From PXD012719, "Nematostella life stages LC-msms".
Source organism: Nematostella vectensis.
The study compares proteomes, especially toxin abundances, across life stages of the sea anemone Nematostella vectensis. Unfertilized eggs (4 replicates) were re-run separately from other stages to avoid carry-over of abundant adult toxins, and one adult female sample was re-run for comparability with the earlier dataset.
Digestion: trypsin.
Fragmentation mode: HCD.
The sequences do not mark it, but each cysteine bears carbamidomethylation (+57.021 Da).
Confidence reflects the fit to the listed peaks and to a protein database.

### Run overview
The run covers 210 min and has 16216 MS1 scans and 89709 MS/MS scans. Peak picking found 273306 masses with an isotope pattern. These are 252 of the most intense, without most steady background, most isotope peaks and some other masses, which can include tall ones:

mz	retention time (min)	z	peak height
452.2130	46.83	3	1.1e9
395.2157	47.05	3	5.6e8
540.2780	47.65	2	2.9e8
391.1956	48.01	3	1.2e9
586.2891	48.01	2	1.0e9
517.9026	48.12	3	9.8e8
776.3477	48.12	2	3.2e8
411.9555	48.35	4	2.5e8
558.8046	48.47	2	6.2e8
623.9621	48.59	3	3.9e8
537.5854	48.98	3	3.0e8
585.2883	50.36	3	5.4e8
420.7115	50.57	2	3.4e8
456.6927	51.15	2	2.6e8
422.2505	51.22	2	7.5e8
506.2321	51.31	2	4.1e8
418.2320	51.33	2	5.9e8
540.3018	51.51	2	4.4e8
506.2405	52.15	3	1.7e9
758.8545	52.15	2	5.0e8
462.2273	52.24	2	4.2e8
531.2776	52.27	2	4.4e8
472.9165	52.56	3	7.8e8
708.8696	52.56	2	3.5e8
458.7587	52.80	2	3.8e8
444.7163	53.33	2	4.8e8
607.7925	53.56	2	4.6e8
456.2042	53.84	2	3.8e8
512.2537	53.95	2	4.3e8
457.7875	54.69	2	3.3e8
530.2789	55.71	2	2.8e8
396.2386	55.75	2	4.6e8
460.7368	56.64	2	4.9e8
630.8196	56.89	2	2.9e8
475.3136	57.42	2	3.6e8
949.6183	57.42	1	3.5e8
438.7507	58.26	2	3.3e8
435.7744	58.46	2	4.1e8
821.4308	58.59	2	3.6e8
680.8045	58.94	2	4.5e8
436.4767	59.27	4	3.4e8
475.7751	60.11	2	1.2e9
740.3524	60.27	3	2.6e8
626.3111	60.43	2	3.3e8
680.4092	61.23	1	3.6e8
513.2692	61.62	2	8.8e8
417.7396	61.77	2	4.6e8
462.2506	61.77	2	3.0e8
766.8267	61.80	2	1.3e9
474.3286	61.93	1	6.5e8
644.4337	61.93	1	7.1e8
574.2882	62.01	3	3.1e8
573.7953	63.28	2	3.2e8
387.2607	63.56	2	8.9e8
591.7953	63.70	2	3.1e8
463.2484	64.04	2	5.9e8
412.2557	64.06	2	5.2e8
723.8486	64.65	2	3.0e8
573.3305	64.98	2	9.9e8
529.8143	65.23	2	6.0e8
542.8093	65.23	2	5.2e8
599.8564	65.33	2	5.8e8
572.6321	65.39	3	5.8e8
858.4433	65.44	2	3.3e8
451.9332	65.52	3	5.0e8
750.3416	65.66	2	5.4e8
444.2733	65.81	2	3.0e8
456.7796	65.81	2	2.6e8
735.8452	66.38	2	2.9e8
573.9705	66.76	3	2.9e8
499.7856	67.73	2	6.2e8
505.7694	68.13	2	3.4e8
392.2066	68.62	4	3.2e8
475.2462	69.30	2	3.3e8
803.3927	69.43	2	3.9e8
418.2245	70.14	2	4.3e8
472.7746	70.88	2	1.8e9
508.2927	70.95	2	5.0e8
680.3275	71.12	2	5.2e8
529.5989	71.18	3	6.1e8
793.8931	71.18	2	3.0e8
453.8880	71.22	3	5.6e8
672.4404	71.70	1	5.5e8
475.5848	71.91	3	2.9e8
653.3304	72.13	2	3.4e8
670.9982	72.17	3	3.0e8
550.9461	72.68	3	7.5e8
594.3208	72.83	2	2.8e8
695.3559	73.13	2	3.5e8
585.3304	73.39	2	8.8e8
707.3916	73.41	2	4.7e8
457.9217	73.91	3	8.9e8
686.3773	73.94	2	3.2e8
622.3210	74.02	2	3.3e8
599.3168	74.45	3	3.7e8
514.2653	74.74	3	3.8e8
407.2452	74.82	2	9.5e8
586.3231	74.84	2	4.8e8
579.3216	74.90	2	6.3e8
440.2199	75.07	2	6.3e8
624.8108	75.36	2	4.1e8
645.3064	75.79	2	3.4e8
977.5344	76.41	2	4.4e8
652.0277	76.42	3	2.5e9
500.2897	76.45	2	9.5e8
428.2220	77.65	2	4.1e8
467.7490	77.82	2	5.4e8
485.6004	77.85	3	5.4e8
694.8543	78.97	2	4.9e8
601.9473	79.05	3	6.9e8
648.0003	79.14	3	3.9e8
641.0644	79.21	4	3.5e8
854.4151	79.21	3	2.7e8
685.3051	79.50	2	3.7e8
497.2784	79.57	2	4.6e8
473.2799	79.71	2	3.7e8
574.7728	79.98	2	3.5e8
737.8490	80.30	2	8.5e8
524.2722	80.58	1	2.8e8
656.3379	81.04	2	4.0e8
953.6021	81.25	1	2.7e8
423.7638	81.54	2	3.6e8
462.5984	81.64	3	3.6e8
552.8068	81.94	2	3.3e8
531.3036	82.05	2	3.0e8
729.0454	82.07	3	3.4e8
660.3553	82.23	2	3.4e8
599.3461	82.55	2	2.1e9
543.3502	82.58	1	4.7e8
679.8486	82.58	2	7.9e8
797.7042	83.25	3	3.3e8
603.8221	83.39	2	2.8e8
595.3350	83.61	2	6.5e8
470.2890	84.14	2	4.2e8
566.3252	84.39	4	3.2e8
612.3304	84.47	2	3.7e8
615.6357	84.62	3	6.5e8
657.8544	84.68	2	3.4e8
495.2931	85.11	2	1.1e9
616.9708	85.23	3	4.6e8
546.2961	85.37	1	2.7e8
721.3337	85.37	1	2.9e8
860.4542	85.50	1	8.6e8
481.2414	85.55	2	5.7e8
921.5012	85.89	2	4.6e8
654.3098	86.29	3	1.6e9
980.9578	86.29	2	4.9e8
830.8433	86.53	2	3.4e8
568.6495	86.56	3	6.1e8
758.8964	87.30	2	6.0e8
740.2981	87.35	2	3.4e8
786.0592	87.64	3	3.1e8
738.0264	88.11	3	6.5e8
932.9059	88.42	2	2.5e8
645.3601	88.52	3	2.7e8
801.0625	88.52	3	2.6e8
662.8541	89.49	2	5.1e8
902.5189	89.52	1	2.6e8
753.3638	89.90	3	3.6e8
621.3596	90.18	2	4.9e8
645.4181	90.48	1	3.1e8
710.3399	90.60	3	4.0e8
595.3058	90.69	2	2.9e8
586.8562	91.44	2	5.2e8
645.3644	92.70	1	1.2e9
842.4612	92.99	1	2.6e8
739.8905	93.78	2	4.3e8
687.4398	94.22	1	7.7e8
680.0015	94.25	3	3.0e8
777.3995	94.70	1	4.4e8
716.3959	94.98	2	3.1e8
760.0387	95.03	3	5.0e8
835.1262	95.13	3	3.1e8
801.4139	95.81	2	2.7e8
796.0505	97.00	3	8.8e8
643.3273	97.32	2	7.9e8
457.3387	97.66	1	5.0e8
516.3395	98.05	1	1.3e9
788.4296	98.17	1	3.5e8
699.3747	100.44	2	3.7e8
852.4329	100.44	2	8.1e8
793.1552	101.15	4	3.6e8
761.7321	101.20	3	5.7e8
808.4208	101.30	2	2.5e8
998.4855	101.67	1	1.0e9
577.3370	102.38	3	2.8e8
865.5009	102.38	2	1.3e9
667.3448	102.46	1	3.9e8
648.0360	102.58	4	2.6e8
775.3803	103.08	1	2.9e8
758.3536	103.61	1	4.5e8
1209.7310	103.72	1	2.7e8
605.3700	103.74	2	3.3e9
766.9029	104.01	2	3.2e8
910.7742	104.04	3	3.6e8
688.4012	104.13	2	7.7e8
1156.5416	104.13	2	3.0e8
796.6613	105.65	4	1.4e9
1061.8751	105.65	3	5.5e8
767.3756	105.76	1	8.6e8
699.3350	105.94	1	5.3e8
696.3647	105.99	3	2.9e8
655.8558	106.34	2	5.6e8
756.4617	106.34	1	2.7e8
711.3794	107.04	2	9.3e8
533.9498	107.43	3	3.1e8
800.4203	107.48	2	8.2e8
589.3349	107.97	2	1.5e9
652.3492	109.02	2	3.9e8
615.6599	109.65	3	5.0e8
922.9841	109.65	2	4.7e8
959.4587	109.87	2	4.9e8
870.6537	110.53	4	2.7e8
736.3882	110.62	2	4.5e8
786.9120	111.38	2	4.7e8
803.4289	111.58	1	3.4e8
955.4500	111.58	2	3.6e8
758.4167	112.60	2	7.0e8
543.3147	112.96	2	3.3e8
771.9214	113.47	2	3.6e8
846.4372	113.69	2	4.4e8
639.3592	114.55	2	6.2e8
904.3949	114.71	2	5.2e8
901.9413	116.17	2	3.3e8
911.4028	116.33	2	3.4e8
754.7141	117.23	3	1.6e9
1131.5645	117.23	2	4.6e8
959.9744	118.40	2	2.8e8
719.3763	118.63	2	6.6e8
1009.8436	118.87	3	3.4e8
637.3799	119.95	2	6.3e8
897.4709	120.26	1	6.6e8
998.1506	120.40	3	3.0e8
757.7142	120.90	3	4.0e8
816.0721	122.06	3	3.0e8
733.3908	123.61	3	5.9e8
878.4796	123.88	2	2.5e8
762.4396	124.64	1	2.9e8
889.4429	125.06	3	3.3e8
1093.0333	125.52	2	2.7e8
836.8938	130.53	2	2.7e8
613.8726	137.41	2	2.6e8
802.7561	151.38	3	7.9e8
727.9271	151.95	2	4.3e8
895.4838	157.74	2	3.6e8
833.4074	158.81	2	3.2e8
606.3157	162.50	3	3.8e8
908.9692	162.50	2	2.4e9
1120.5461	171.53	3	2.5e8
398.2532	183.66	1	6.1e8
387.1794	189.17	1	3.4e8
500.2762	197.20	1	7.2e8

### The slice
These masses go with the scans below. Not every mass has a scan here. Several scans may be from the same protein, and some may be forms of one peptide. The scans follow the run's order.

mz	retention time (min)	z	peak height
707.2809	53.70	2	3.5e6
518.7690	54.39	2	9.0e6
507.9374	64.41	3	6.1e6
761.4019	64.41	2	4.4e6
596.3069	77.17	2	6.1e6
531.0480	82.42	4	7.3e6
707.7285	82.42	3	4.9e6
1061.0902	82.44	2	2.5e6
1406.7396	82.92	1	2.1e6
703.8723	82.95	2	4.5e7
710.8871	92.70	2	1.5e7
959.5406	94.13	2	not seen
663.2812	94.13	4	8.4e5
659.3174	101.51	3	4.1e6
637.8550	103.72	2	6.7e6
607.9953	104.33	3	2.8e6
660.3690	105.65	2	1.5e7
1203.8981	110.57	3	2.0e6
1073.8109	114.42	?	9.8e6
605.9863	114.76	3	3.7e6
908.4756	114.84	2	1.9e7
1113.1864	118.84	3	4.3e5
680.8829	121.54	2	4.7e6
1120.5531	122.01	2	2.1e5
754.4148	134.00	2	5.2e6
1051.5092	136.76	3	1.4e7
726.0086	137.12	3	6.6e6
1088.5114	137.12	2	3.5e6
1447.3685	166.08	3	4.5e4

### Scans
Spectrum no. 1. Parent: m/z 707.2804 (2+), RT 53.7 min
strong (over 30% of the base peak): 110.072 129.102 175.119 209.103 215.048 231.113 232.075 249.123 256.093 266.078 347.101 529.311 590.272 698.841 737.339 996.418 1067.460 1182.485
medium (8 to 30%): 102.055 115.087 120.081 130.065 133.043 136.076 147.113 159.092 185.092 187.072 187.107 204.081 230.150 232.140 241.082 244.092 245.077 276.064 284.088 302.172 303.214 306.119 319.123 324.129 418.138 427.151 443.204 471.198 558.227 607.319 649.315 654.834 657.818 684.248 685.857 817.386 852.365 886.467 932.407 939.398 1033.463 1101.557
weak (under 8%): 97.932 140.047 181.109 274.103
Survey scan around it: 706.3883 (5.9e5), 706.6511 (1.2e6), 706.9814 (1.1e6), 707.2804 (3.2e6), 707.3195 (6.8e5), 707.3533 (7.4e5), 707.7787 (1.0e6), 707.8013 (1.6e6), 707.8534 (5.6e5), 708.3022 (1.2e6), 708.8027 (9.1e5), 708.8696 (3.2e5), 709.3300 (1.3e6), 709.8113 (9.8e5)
Peptide: ACDAGSDFPCTGR (prob. 0.99)
Identified fragments:
590.272	y5
996.418	y9
347.101	b3
737.339	y6
1182.485	y11
232.075	b2
1067.460	y10
175.119	y1
939.398	y8
120.081	imm(F)
204.081	a2
852.365	y7
133.043	imm(C(cam))
418.138	b4
244.092	DAG internal
232.140	y2

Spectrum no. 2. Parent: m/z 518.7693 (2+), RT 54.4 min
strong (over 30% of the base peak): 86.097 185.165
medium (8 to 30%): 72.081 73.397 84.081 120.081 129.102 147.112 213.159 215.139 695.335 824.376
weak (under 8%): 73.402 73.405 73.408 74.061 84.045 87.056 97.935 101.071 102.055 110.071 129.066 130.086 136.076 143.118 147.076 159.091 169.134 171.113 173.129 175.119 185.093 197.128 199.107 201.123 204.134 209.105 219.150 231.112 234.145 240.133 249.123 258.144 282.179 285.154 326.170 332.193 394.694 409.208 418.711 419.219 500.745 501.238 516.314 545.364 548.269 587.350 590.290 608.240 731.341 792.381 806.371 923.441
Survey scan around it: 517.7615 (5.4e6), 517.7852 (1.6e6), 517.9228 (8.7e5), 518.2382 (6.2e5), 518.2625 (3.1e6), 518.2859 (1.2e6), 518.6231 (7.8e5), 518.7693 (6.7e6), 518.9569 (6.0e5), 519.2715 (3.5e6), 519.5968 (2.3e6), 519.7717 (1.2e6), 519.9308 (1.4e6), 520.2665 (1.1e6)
Peptide: LVEFENASK (prob. 0.99)
Identified fragments:
86.097	imm(L/I)
185.165	a2
72.081	imm(V)
213.159	b2
824.376	y7
129.102	y1-H2O
84.081	imm(K-NH3)
120.081	imm(F)
147.112	y1
695.335	y6
419.219	y4
87.056	imm(N)
84.045	imm(E-H2O)
130.086	y1-NH3
102.055	imm(E)
806.371	y7-H2O
548.269	y5
234.145	y2
923.441	y8

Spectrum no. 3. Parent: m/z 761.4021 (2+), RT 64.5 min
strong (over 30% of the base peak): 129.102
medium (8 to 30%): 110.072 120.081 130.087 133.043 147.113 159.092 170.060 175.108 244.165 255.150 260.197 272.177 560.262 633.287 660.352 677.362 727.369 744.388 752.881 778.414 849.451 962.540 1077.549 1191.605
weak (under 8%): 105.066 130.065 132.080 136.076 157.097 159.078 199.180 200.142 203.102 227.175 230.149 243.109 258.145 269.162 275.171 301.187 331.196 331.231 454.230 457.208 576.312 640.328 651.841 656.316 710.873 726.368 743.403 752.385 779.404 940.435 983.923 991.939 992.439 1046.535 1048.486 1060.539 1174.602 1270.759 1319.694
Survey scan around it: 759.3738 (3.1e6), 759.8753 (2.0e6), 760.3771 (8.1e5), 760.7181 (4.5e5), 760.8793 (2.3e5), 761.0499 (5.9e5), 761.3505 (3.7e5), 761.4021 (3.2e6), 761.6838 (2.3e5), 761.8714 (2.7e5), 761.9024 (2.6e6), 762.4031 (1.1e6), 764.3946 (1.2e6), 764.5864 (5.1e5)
Peptide: TTKNDLATTMNALK (prob. 0.99)
Identified fragments:
129.102	y1-H2O
147.113	y1
1191.605	y11
849.451	y8
778.414	y7
962.540	y9
660.352	y12++
130.087	y1-NH3
727.369	b7-NH3
1077.549	y10
260.197	y2
752.881	parent-NH3++
175.108	a2
677.362	y6
744.388	b7
560.262	b5
203.102	b2
656.316	b6-NH3
331.231	y3
752.385	parent-H2O++
230.149	TK internal
651.841	y12-NH3++
576.312	y5
331.196	b3
710.873	y13++
1319.694	y12
726.368	b7-H2O
1060.539	y10-NH3

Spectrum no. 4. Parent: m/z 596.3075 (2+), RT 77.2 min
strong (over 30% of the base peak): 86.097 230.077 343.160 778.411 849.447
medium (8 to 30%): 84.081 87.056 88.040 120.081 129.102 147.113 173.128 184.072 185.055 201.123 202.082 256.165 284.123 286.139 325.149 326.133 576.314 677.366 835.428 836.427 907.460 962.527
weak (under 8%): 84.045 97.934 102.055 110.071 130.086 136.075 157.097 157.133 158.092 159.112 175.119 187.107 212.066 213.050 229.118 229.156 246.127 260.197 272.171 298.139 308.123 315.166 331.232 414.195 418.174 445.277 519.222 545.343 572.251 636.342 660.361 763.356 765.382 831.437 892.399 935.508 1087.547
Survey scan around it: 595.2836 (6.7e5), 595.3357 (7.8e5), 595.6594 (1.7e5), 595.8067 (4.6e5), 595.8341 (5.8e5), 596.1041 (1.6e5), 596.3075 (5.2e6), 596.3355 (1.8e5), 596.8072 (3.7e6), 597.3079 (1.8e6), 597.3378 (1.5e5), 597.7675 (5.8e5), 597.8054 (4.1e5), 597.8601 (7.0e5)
Compared with scan 3, this peptide measures about 330.19 Da lighter. The peaks in common include scan 3's y1, y2, y3, y5, y6, y7, y8 and y9. Shifted by that mass: that scan's b5 to 230.077 (b2 here), b7 to 414.195 (b4 here).
Peptide: NDLATTMNALK (prob. 0.99)
Identified fragments:
86.097	imm(L/I)
230.077	b2
343.160	b3
849.447	y8
778.411	y7
129.102	y1-H2O
202.082	a2
677.366	y6
962.527	y9
87.056	a1
147.113	y1
326.133	b3-NH3
88.040	imm(D)
201.123	DL-CO internal
576.314	y5
84.081	imm(K-NH3)
325.149	b3-H2O
445.277	y4
213.050	b2-NH3
212.066	b2-H2O
331.232	y3
260.197	y2
831.437	y8-H2O
130.086	y1-NH3
414.195	b4
315.166	a3
229.118	DL internal
418.174	TMNA internal

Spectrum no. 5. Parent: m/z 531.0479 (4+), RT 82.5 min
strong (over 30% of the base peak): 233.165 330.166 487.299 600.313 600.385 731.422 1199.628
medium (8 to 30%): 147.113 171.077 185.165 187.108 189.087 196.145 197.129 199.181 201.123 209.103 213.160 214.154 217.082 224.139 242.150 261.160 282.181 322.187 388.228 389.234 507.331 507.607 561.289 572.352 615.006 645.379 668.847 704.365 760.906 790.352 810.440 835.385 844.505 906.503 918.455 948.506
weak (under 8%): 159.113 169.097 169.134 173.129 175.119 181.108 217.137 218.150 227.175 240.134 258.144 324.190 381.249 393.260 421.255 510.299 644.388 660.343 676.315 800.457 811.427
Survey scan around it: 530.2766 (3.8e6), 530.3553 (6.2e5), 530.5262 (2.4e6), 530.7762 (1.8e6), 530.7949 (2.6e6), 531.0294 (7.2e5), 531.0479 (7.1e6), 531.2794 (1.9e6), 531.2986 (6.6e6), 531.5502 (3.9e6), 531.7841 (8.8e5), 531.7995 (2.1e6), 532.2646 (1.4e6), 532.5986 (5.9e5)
Peptide: FIQLVLAHPALKNDGDLEK (prob. 0.99)
Identified fragments:
233.165	a2
1199.628	y11
600.313	y11++
760.906	y14++
810.440	y15++
147.113	y1
668.847	y12++
790.352	y7
704.365	y13++
261.160	b2
322.187	LAH internal
561.289	y5
389.234	y3
282.181	PAL internal
918.455	y8
507.607	y14+++
421.255	VLAH internal
258.144	y2-H2O
800.457	b15-H2O++
510.299	b9++
676.315	y6

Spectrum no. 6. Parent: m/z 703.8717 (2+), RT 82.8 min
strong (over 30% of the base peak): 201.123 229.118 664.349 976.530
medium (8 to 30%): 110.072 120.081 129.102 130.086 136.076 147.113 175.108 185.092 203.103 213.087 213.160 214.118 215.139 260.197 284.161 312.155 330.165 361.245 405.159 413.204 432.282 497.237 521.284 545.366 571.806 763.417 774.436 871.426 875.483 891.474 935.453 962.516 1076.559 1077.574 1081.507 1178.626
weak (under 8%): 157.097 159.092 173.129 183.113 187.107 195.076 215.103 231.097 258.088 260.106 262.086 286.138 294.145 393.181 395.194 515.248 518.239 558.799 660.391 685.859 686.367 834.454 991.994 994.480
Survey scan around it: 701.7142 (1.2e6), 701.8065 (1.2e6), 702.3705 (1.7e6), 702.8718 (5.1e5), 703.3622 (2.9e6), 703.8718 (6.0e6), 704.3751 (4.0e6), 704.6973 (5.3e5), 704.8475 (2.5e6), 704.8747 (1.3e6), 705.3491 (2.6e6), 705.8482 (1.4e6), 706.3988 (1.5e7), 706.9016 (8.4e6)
Peptide: DLTTTTNDLATIK (prob. 0.99)
Identified fragments:
201.123	a2
229.118	b2
976.530	y9
129.102	y1-H2O
875.483	y8
1077.574	y10
185.092	TT-H2O internal
312.155	b3-H2O
147.113	y1
330.165	b3
130.086	y1-NH3
203.103	TT internal
413.204	b4-H2O
361.245	y3
774.436	y7
1178.626	y11
545.366	y5
432.282	y4
175.108	TT-CO internal
260.197	y2
215.139	LT internal
660.391	y6

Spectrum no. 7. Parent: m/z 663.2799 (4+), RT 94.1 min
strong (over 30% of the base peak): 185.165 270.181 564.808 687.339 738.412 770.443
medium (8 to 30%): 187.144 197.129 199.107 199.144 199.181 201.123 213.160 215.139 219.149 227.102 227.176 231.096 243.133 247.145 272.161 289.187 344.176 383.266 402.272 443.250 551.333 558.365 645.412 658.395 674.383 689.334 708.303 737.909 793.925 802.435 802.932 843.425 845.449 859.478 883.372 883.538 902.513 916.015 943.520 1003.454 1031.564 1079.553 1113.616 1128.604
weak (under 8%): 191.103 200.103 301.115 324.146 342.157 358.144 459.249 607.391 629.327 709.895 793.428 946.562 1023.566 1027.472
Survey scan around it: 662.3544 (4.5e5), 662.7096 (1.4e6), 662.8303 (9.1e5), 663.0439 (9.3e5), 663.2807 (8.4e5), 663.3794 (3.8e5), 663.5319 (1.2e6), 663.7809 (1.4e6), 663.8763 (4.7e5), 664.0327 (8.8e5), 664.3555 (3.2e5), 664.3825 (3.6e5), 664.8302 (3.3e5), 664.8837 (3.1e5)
Peptide: GFHPSWGNFGDDSGGECGVPMFHR (prob. 0.90)
Identified fragments:
687.339	y5
883.372	b8
344.176	y5++
843.425	y7
1003.454	y8
342.157	b3
324.146	b3-H2O
459.249	y3

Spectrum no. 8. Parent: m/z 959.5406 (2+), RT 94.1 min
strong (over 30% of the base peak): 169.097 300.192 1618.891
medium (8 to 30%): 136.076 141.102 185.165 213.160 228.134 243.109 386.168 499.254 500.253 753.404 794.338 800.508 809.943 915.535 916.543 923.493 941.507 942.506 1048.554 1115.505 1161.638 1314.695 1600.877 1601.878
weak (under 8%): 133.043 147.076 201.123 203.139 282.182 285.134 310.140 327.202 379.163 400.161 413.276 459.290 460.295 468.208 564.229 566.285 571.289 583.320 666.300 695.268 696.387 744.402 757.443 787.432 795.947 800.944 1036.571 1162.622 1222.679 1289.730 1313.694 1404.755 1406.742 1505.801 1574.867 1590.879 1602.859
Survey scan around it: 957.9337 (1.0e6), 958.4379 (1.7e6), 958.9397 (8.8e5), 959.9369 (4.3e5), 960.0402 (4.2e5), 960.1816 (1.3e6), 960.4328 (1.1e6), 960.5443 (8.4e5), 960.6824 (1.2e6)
Peptide: VLNQQLTNHIKDTLPAL (prob. 0.99)
Identified fragments:
300.192	y3
169.097	PA internal
1618.891	b14
141.102	PA-CO internal
213.160	b2
185.165	a2
243.109	NQ internal
1161.638	b10
1601.878	b14-NH3
228.134	LN internal
809.943	b14++
1048.554	b9
753.404	b13++
1600.877	b14-H2O
744.402	b13-H2O++
413.276	y4
757.443	y7
203.139	y2
327.202	b3
583.320	b5
1505.801	b13
1574.867	y14-NH3
1222.679	y11
800.944	b14-H2O++
1404.755	b12
282.182	y3-H2O
787.432	y14-H2O++
1289.730	b11

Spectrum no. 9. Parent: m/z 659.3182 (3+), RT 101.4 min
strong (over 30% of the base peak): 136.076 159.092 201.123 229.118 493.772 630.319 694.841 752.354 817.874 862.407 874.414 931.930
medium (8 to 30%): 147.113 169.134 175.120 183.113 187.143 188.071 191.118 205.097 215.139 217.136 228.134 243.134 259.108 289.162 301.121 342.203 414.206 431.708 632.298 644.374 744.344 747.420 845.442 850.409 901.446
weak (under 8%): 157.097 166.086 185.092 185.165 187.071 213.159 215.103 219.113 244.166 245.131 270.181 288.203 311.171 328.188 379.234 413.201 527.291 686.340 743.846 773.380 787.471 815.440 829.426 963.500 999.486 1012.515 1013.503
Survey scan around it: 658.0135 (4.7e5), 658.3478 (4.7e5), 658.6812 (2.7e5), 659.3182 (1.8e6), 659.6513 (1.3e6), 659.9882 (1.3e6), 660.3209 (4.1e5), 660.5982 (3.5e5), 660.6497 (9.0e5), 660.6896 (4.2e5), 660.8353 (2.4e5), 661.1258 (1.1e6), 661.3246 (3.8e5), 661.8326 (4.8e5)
Peptide: LDLMDEGTDARDILENR (prob. 0.99)
Identified fragments:
752.354	y13++
817.874	y14++
874.414	y15++
694.841	y12++
493.772	y8++
229.118	b2
630.319	y11++
931.930	y16++
201.123	a2
289.162	y2
342.203	b3
175.120	y1
217.136	LM-CO internal
215.139	LE-CO internal
744.344	y13-NH3++ M+1
243.134	LE internal
644.374	y5
245.131	LM internal
743.846	y13-NH3++
187.071	EG internal

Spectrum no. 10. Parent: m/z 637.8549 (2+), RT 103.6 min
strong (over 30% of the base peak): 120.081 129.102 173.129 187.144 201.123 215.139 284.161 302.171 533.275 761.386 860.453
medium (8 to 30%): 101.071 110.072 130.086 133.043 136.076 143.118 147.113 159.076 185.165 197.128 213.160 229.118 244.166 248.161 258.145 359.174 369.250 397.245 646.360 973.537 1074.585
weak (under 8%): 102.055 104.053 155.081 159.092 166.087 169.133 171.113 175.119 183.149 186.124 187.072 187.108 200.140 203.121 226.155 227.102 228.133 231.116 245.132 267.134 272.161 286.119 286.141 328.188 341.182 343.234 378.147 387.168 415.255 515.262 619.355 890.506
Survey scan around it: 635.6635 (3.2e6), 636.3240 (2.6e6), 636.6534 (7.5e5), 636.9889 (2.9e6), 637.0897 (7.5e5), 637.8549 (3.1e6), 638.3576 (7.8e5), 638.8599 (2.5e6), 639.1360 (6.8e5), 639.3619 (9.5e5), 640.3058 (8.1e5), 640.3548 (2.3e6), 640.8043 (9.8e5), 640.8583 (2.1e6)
Peptide: SLTLVDLPGMTK (prob. 0.99)
Identified fragments:
173.129	a2
201.123	b2
533.275	y5
860.453	y8
284.161	b3-H2O
187.144	LT-CO internal
761.386	y7
129.102	y1-H2O
302.171	b3
215.139	LT internal
646.360	y6
397.245	b4-H2O
147.113	y1
1074.585	y10
973.537	y9
185.165	LV-CO internal
130.086	y1-NH3
248.161	y2
197.128	LT-H2O internal
213.160	LV internal
229.118	DL internal
515.262	y5-H2O
104.053	imm(M)
387.168	PGMT internal
415.255	b4
155.081	PG internal
328.188	LVD internal

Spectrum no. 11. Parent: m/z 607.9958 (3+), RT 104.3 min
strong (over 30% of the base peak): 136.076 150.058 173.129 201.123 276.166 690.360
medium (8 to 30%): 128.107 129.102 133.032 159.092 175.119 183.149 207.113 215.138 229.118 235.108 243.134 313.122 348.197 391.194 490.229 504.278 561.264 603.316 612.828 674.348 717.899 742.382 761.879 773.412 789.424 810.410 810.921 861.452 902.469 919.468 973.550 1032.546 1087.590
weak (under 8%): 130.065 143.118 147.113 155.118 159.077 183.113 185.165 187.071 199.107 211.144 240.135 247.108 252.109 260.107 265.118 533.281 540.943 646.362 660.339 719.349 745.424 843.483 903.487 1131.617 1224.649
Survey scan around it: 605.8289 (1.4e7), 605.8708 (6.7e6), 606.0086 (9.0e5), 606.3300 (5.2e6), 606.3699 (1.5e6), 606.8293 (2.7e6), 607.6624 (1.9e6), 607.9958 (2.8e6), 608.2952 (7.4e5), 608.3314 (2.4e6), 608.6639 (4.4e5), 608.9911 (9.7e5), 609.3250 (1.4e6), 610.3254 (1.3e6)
Peptide: VTGEPLHNAIVWLDTR selected as M+1 (prob. 0.99)
Identified fragments:
276.166	y2
173.129	a2
201.123	b2
690.360	y5
789.424	y6
717.899	y12++
159.092	imm(W)
1087.590	y9
861.452	y15++
810.921	y14++
612.828	y10++
773.412	b14++
973.550	y8
504.278	y4
183.149	PL-CO internal
1032.546	b10
919.468	b9
391.194	y3
229.118	LD internal
175.119	y1
533.281	PLHNA internal
1224.649	y10
240.135	b3-H2O
1131.617	b11
183.113	b2-H2O
211.144	PL internal
159.077	TG internal
187.071	GE internal
252.109	HN internal

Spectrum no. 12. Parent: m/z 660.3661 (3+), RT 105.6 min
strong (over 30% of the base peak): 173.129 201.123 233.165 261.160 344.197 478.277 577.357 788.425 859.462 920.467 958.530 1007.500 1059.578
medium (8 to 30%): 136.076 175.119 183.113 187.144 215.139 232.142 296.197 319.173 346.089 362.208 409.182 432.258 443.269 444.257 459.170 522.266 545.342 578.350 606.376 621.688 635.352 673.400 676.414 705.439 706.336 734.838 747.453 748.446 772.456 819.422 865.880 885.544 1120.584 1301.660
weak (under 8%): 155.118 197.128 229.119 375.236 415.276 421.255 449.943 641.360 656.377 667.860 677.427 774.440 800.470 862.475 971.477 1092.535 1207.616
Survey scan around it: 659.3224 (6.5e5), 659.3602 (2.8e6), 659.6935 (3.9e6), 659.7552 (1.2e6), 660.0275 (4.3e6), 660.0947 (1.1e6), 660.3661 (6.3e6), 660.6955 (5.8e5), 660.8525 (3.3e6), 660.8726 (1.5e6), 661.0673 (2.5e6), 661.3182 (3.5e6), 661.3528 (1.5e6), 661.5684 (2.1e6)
Peptide: DPGFLHDVLIADLKPATR selected as M+1 (prob. 0.40); DLRIFRIFEGTNDILR selected as M+1 (prob. 0.05)
More than one peptide fits the precursor and some of the fragments.
Identified fragments (first sequence):
444.257	y4
175.119	y1
772.456	y14-H2O++
621.688	y17+++
800.470	y7
656.377	y12++

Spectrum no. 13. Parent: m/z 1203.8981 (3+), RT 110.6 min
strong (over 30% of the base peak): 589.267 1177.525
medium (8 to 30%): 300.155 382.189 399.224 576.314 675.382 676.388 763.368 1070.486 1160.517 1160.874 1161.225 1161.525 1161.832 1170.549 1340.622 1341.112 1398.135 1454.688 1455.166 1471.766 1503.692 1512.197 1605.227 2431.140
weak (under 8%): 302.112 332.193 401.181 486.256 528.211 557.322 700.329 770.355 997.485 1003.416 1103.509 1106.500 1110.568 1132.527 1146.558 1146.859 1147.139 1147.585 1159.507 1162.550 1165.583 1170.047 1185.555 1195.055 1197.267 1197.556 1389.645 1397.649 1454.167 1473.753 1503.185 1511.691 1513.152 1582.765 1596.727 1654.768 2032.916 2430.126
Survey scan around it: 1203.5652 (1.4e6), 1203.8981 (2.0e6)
Peptide: GIEVWDLNPEDKSQIN(deam)TEVFDPAMDTSERDR selected as M+2 (prob. 0.40); GIEVWDLNPEDKSQ(deam)INTEVFDPAMDTSERDR selected as M+2 (prob. 0.20); GIEVWDLN(deam)PEDKSQINTEVFDPAMDTSERDR selected as M+2 (prob. 0.15); GIEVWDLNPEDKSQINTEVFDPAMDTSERDR selected as M+3 (prob. 0.15)
The 1 Da shift has two readings: isotope or deamidation.
Identified fragments (first sequence):
589.267	y10++
1177.525	y10
1341.112	y23++
300.155	b3
1605.227	y27++
1161.525	y20-H2O++
1398.135	y24++
1160.517	y10-NH3
1170.549	y20++
2431.140	b21
1454.688	y25++
382.189	y6++
1512.197	y26++
1503.692	y26-NH3++
763.368	y6
399.224	b4
1197.556	parent-NH3+++
1103.509	y28+++
1159.507	y10-H2O
1654.768	y28++
700.329	b6
1596.727	y27-NH3++
1106.500	y19++
1503.185	y26-H2O++
401.181	VWD internal
302.112	WD internal

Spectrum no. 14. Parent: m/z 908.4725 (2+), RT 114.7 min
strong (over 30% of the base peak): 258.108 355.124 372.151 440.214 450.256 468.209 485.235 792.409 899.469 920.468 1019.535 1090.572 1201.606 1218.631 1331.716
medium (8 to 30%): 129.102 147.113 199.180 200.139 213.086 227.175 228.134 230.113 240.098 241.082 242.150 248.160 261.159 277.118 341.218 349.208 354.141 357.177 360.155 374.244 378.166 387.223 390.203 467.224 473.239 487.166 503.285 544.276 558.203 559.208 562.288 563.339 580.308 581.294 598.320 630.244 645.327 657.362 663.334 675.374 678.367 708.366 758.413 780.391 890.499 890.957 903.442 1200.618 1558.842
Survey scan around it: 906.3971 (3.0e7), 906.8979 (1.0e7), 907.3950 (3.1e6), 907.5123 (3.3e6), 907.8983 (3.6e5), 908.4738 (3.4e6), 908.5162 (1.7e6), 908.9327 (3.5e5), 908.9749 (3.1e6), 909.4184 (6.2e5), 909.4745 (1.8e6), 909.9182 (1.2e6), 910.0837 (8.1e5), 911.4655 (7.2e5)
Peptide: QENLLQAVQNDLTTTK (prob. 0.99)
Identified fragments:
1090.572	y10
355.124	b3-NH3
1218.631	y11
468.209	b4-NH3
1019.535	y9
899.469	parent-H2O++
920.468	y8
1331.716	y12
1201.606	y11-NH3
372.151	b3
485.235	b4
258.108	b2
450.256	y4
792.409	y7
581.294	b5-NH3
780.391	b7-NH3
467.224	b4-H2O
349.208	y3
903.442	y8-NH3
227.175	LL internal
241.082	b2-NH3
598.320	b5
563.339	y5
248.160	y2
1200.618	y11-H2O
580.308	b5-H2O
354.141	b3-H2O
240.098	b2-H2O
199.180	LL-CO internal
228.134	NL internal
657.362	y12-H2O++
129.102	y1-H2O
708.366	b6-H2O
230.113	a2
357.177	ENL internal
1558.842	y14
242.150	LQ internal
147.113	y1
678.367	y6
341.218	NLL internal
200.139	NL-CO internal

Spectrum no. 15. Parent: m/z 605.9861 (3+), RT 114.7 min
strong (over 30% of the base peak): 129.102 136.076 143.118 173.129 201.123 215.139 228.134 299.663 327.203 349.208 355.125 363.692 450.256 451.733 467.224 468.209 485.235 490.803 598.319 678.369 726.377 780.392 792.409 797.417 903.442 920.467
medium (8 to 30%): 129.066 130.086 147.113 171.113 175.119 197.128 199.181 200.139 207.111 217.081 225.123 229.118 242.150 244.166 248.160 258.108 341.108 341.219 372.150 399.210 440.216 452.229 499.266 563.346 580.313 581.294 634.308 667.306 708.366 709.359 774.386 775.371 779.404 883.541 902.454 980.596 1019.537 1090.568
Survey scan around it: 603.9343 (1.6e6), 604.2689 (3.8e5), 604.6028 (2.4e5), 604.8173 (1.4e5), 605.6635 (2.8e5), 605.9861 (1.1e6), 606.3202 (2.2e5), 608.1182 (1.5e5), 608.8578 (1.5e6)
The same neutral mass as scan 14, at another charge and at about the same time. The peaks in common include that scan's y2, y3, y4, y6, y7, y8, y9 and y10.
Peptide: QENLLQAVQNDLTTTK (prob. 0.99)
Identified fragments:
920.467	y8
792.409	y7
485.235	b4
903.442	y8-NH3
228.134	NL internal
598.319	b5
450.256	y4
355.125	b3-NH3
129.102	y1-H2O
349.208	y3
468.209	b4-NH3
780.392	b7-NH3
215.139	LT internal
726.377	b6
201.123	DL-CO internal
467.224	b4-H2O
797.417	b7
451.733	y8-H2O++
678.369	y6
143.118	AV-CO internal
581.294	b5-NH3
1019.537	y9
372.150	b3
147.113	y1
197.128	LT-H2O internal
248.160	y2
258.108	b2
242.150	LQ internal
902.454	y8-H2O
708.366	b6-H2O
200.139	NL-CO internal
171.113	AV internal
229.118	DL internal
580.313	b5-H2O
1090.568	y10
130.086	y1-NH3
779.404	b7-H2O
341.219	NLL internal
452.229	y8-NH3++

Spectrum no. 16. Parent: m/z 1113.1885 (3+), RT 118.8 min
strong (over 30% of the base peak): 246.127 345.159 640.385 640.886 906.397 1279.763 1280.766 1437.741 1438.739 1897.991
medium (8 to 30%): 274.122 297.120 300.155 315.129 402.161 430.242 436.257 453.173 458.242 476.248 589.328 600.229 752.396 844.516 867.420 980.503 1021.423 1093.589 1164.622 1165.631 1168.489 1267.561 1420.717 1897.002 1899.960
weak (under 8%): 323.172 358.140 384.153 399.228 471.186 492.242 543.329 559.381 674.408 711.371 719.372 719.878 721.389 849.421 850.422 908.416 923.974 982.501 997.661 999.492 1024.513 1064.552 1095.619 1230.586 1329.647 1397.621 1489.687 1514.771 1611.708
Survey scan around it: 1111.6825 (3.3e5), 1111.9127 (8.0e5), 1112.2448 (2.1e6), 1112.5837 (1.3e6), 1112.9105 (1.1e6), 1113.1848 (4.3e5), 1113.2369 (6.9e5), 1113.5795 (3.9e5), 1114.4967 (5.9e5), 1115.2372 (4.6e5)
Peptide: GIEVWDLNPEDKSQINTEVFDPAMDTSER selected as M+2 (prob. 0.85)
Identified fragments:
906.397	y8
1168.489	y10
1267.561	y11
300.155	b3
1021.423	y9
492.242	y4
1611.708	y14
1024.513	b9
399.228	b4

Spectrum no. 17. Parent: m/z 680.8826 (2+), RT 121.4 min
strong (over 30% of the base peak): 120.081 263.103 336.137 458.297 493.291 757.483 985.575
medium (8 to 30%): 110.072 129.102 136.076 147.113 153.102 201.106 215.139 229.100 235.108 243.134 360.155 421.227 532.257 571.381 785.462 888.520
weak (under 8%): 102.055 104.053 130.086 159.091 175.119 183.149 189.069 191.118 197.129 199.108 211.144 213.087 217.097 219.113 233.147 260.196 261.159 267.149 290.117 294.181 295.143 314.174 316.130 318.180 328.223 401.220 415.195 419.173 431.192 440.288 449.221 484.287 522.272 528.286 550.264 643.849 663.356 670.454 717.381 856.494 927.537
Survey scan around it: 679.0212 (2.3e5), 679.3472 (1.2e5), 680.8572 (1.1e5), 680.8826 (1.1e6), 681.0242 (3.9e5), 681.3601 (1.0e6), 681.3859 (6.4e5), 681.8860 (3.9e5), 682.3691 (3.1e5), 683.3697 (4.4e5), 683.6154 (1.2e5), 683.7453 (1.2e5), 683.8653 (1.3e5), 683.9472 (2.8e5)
Peptide: FDLPMSVLPTIK (prob. 0.99)
Identified fragments:
120.081	imm(F)
263.103	b2
985.575	y9
458.297	y4
493.291	y9++
757.483	y7
215.139	TI internal
201.106	PM-CO internal
235.108	a2
888.520	y8
129.102	y1-H2O
229.100	PM internal
571.381	y5
147.113	y1
528.286	PMSVL internal
197.129	TI-H2O internal
484.287	y9-H2O++
130.086	y1-NH3
183.149	LP-CO internal
104.053	imm(M)
670.454	y6
316.130	PMS internal
440.288	y4-H2O
260.196	y2
199.108	PT internal
211.144	LP internal

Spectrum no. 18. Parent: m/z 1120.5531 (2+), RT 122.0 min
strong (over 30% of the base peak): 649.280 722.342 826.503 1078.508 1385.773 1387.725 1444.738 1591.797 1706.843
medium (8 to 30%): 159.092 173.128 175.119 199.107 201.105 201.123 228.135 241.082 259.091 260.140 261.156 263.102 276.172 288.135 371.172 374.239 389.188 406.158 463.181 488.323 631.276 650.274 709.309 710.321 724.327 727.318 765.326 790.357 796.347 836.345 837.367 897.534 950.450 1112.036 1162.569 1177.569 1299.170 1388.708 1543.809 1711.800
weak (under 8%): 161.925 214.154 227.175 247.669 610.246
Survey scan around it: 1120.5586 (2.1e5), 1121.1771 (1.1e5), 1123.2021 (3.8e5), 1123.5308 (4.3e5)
Peptide: (ac)-SEFKDFGPLVGAIDQGTSSSR (prob. 0.90)
Identified fragments:
1078.508	y11
1387.725	y14
1444.738	y15
649.280	b5
722.342	y7
1591.797	y16
1706.843	y17
241.082	b2-H2O
1112.036	parent-NH3++
1177.569	y12
837.367	y8
175.119	y1
836.345	b7-NH3
1162.569	b10
950.450	y9
406.158	b3
259.091	b2
796.347	b6
631.276	b5-H2O
276.172	FK internal
228.135	VGA internal
263.102	DF internal

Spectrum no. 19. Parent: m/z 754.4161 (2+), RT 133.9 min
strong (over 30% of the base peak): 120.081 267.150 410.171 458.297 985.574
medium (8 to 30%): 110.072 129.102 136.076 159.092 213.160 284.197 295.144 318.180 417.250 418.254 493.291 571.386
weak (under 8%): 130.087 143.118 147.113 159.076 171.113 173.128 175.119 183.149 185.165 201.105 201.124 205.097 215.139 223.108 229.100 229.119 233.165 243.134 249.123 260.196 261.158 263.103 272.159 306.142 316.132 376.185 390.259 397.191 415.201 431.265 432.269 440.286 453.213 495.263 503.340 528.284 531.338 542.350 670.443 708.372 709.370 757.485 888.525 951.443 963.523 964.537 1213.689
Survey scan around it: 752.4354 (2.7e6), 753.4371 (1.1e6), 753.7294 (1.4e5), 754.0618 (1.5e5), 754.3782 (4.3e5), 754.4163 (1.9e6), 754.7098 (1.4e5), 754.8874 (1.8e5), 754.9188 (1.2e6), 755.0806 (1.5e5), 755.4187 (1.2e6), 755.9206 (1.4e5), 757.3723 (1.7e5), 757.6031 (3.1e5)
Against scan 17, this peptide measures about 147.07 Da heavier. The peaks in common include scan 17's y2, y4, y5, y6, y7, y8, y9 and y9++. Shifted by that mass: that scan's b2 to 410.171 (b3 here).
Peptide: FFDLPMSVLPTIK (prob. 0.99)
Identified fragments:
120.081	imm(F)
410.171	b3
985.574	y9
458.297	y4
267.150	a2
295.144	b2
129.102	y1-H2O
571.386	y5
493.291	y9++
213.160	VL internal
201.124	DL-CO internal
1213.689	y11
757.485	y7
147.113	y1
415.201	PMSV internal
528.284	PMSVL internal
440.286	y4-H2O
263.103	FD internal
185.165	VL-CO internal
215.139	TI internal
376.185	FDL internal
888.525	y8
130.087	y1-NH3
229.100	PM internal
260.196	y2
201.105	PM-CO internal
316.132	PMS internal
670.443	y6
229.119	DL internal

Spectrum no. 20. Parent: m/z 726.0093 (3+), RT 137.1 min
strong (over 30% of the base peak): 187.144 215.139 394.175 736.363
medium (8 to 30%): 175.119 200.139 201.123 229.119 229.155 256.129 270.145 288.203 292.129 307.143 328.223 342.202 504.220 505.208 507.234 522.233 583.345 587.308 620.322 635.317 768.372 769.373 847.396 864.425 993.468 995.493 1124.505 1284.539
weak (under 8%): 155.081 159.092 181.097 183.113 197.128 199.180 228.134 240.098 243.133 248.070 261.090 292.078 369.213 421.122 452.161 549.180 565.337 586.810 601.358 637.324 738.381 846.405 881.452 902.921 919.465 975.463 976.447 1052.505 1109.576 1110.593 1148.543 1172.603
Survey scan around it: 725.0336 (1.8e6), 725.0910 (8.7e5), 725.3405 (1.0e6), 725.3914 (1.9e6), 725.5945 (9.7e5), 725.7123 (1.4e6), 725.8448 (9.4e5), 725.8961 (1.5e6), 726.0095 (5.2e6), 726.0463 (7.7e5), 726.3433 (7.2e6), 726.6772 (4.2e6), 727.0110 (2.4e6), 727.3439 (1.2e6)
Peptide: TLLSSVYQCMEQTLQSCK (prob. 0.99)
Identified fragments:
187.144	a2
215.139	b2
394.175	y3
736.363	y6
993.468	y8
635.317	y5
522.233	y4
864.425	y7
505.208	y4-NH3
292.129	YQ internal
307.143	y2
1284.539	y10
1124.505	y9
847.396	y7-NH3
583.345	b6-H2O
328.223	b3
201.123	LS internal
504.220	y4-H2O
601.358	b6
976.447	y8-NH3
846.405	y7-H2O
183.113	LS-H2O internal
975.463	y8-H2O
421.122	CME internal
452.161	YQC internal
248.070	SC internal
1052.505	b9
197.128	b2-H2O
549.180	QCME internal
261.090	ME internal
292.078	CM internal

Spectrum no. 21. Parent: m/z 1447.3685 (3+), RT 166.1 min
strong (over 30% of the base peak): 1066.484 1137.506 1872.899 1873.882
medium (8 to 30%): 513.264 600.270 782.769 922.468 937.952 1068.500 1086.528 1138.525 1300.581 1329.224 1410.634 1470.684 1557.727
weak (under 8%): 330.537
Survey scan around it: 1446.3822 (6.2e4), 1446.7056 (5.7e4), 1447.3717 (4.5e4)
Peptide: LIENSSEIEALASSVPTSAGVYFVPAFSGLYAPYWQMDAR selected as M+3 (prob. 0.40); LIEN(deam)SSEIEALASSVPTSAGVYFVPAFSGLYAPYWQMDAR selected as M+2 (prob. 0.20)
The 1 Da shift has two readings: isotope or deamidation.
Identified fragments (first sequence):
1872.899	y16
1066.484	y8
1137.506	y9
1300.581	y10
1068.500	b10-H2O
1557.727	y13
1470.684	y12
1086.528	b10

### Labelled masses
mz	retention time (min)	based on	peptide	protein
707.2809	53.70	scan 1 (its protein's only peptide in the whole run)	ACDAGSDFPCTGR	Lysozyme (A7SAF8) (rests on one peptide)
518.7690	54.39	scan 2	LVEFENASK	PX domain-containing protein (A7SS20)
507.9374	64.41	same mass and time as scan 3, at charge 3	TTKNDLATTMNALK	Uncharacterized protein (A7S6D7)
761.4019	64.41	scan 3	TTKNDLATTMNALK	Uncharacterized protein (A7S6D7)
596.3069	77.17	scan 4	NDLATTMNALK	Uncharacterized protein (A7S6D7)
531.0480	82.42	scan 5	FIQLVLAHPALKNDGDLEK	PX domain-containing protein (A7SS20)
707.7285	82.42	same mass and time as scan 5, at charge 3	FIQLVLAHPALKNDGDLEK	PX domain-containing protein (A7SS20)
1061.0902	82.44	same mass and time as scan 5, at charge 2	FIQLVLAHPALKNDGDLEK	PX domain-containing protein (A7SS20)
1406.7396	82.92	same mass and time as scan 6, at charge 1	DLTTTTNDLATIK	Uncharacterized protein (A7S6D7)
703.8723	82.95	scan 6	DLTTTTNDLATIK	Uncharacterized protein (A7S6D7)
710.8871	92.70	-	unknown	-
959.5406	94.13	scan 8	VLNQQLTNHIKDTLPAL	dynamin GTPase (A7SVT4)
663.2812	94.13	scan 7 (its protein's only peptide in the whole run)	GFHPSWGNFGDDSGGECGVPMFHR	Purple acid phosphatase (A7SZW4) (rests on one peptide)
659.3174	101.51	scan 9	LDLMDEGTDARDILENR	dynamin GTPase (A7SVT4)
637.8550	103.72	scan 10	SLTLVDLPGMTK	dynamin GTPase (A7SVT4)
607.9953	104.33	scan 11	VTGEPLHNAIVWLDTR selected as M+1	Probable glycerol kinase (A7SKX9)
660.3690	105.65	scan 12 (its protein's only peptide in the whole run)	DPGFLHDVLIADLKPATR selected as M+1 (only a guess)	Purple acid phosphatase (A7SZW4), if the peptide is right (rests on one peptide)
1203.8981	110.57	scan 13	GIEVWDLNPEDKSQIN(deam)TEVFDPAMDTSERDR selected as M+2 (uncertain)	Probable glycerol kinase (A7SKX9)
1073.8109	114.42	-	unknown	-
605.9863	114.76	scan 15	QENLLQAVQNDLTTTK	Uncharacterized protein (A7S6D7)
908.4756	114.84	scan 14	QENLLQAVQNDLTTTK	Uncharacterized protein (A7S6D7)
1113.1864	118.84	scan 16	GIEVWDLNPEDKSQINTEVFDPAMDTSER selected as M+2	Probable glycerol kinase (A7SKX9)
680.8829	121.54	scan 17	FDLPMSVLPTIK	Probable glycerol kinase (A7SKX9)
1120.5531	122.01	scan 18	(ac)-SEFKDFGPLVGAIDQGTSSSR	Probable glycerol kinase (A7SKX9)
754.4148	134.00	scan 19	FFDLPMSVLPTIK	Probable glycerol kinase (A7SKX9)
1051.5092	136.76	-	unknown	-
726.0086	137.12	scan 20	TLLSSVYQCMEQTLQSCK	Probable glycerol kinase (A7SKX9)
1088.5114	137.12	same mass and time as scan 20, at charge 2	TLLSSVYQCMEQTLQSCK	Probable glycerol kinase (A7SKX9)
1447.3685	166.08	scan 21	LIENSSEIEALASSVPTSAGVYFVPAFSGLYAPYWQMDAR selected as M+3 (only a guess)	Probable glycerol kinase (A7SKX9), if the peptide is right

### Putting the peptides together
- Scans 2 and 5: 2 peptides of PX domain-containing protein (NEMVEDRAFT_v1g247042, A7SS20). These scans cover residues 169-187 and 337-345 of its 426 residues.
- Scans 3, 4, 6, 14 and 15: 4 peptides of Uncharacterized protein (NEMVEDRAFT_v1g243181, A7S6D7). These scans cover residues 27-42, 65-77 and 82-95 of its 206 residues.
- Scans 8, 9 and 10: 3 peptides of dynamin GTPase (NEMVEDRAFT_v1g174867, A7SVT4). These scans cover residues 131-142, 207-223 and 280-296 of its 498 residues.
- Scans 11, 13, 16, 17, 18, 19 and 20: 7 peptides of Probable glycerol kinase (NEMVEDRAFT_v1g213886, A7SKX9). These scans cover residues 2-22, 57-74, 101-116, 221-233 and 467-497 of its 515 residues. Scan 21 may belong here too.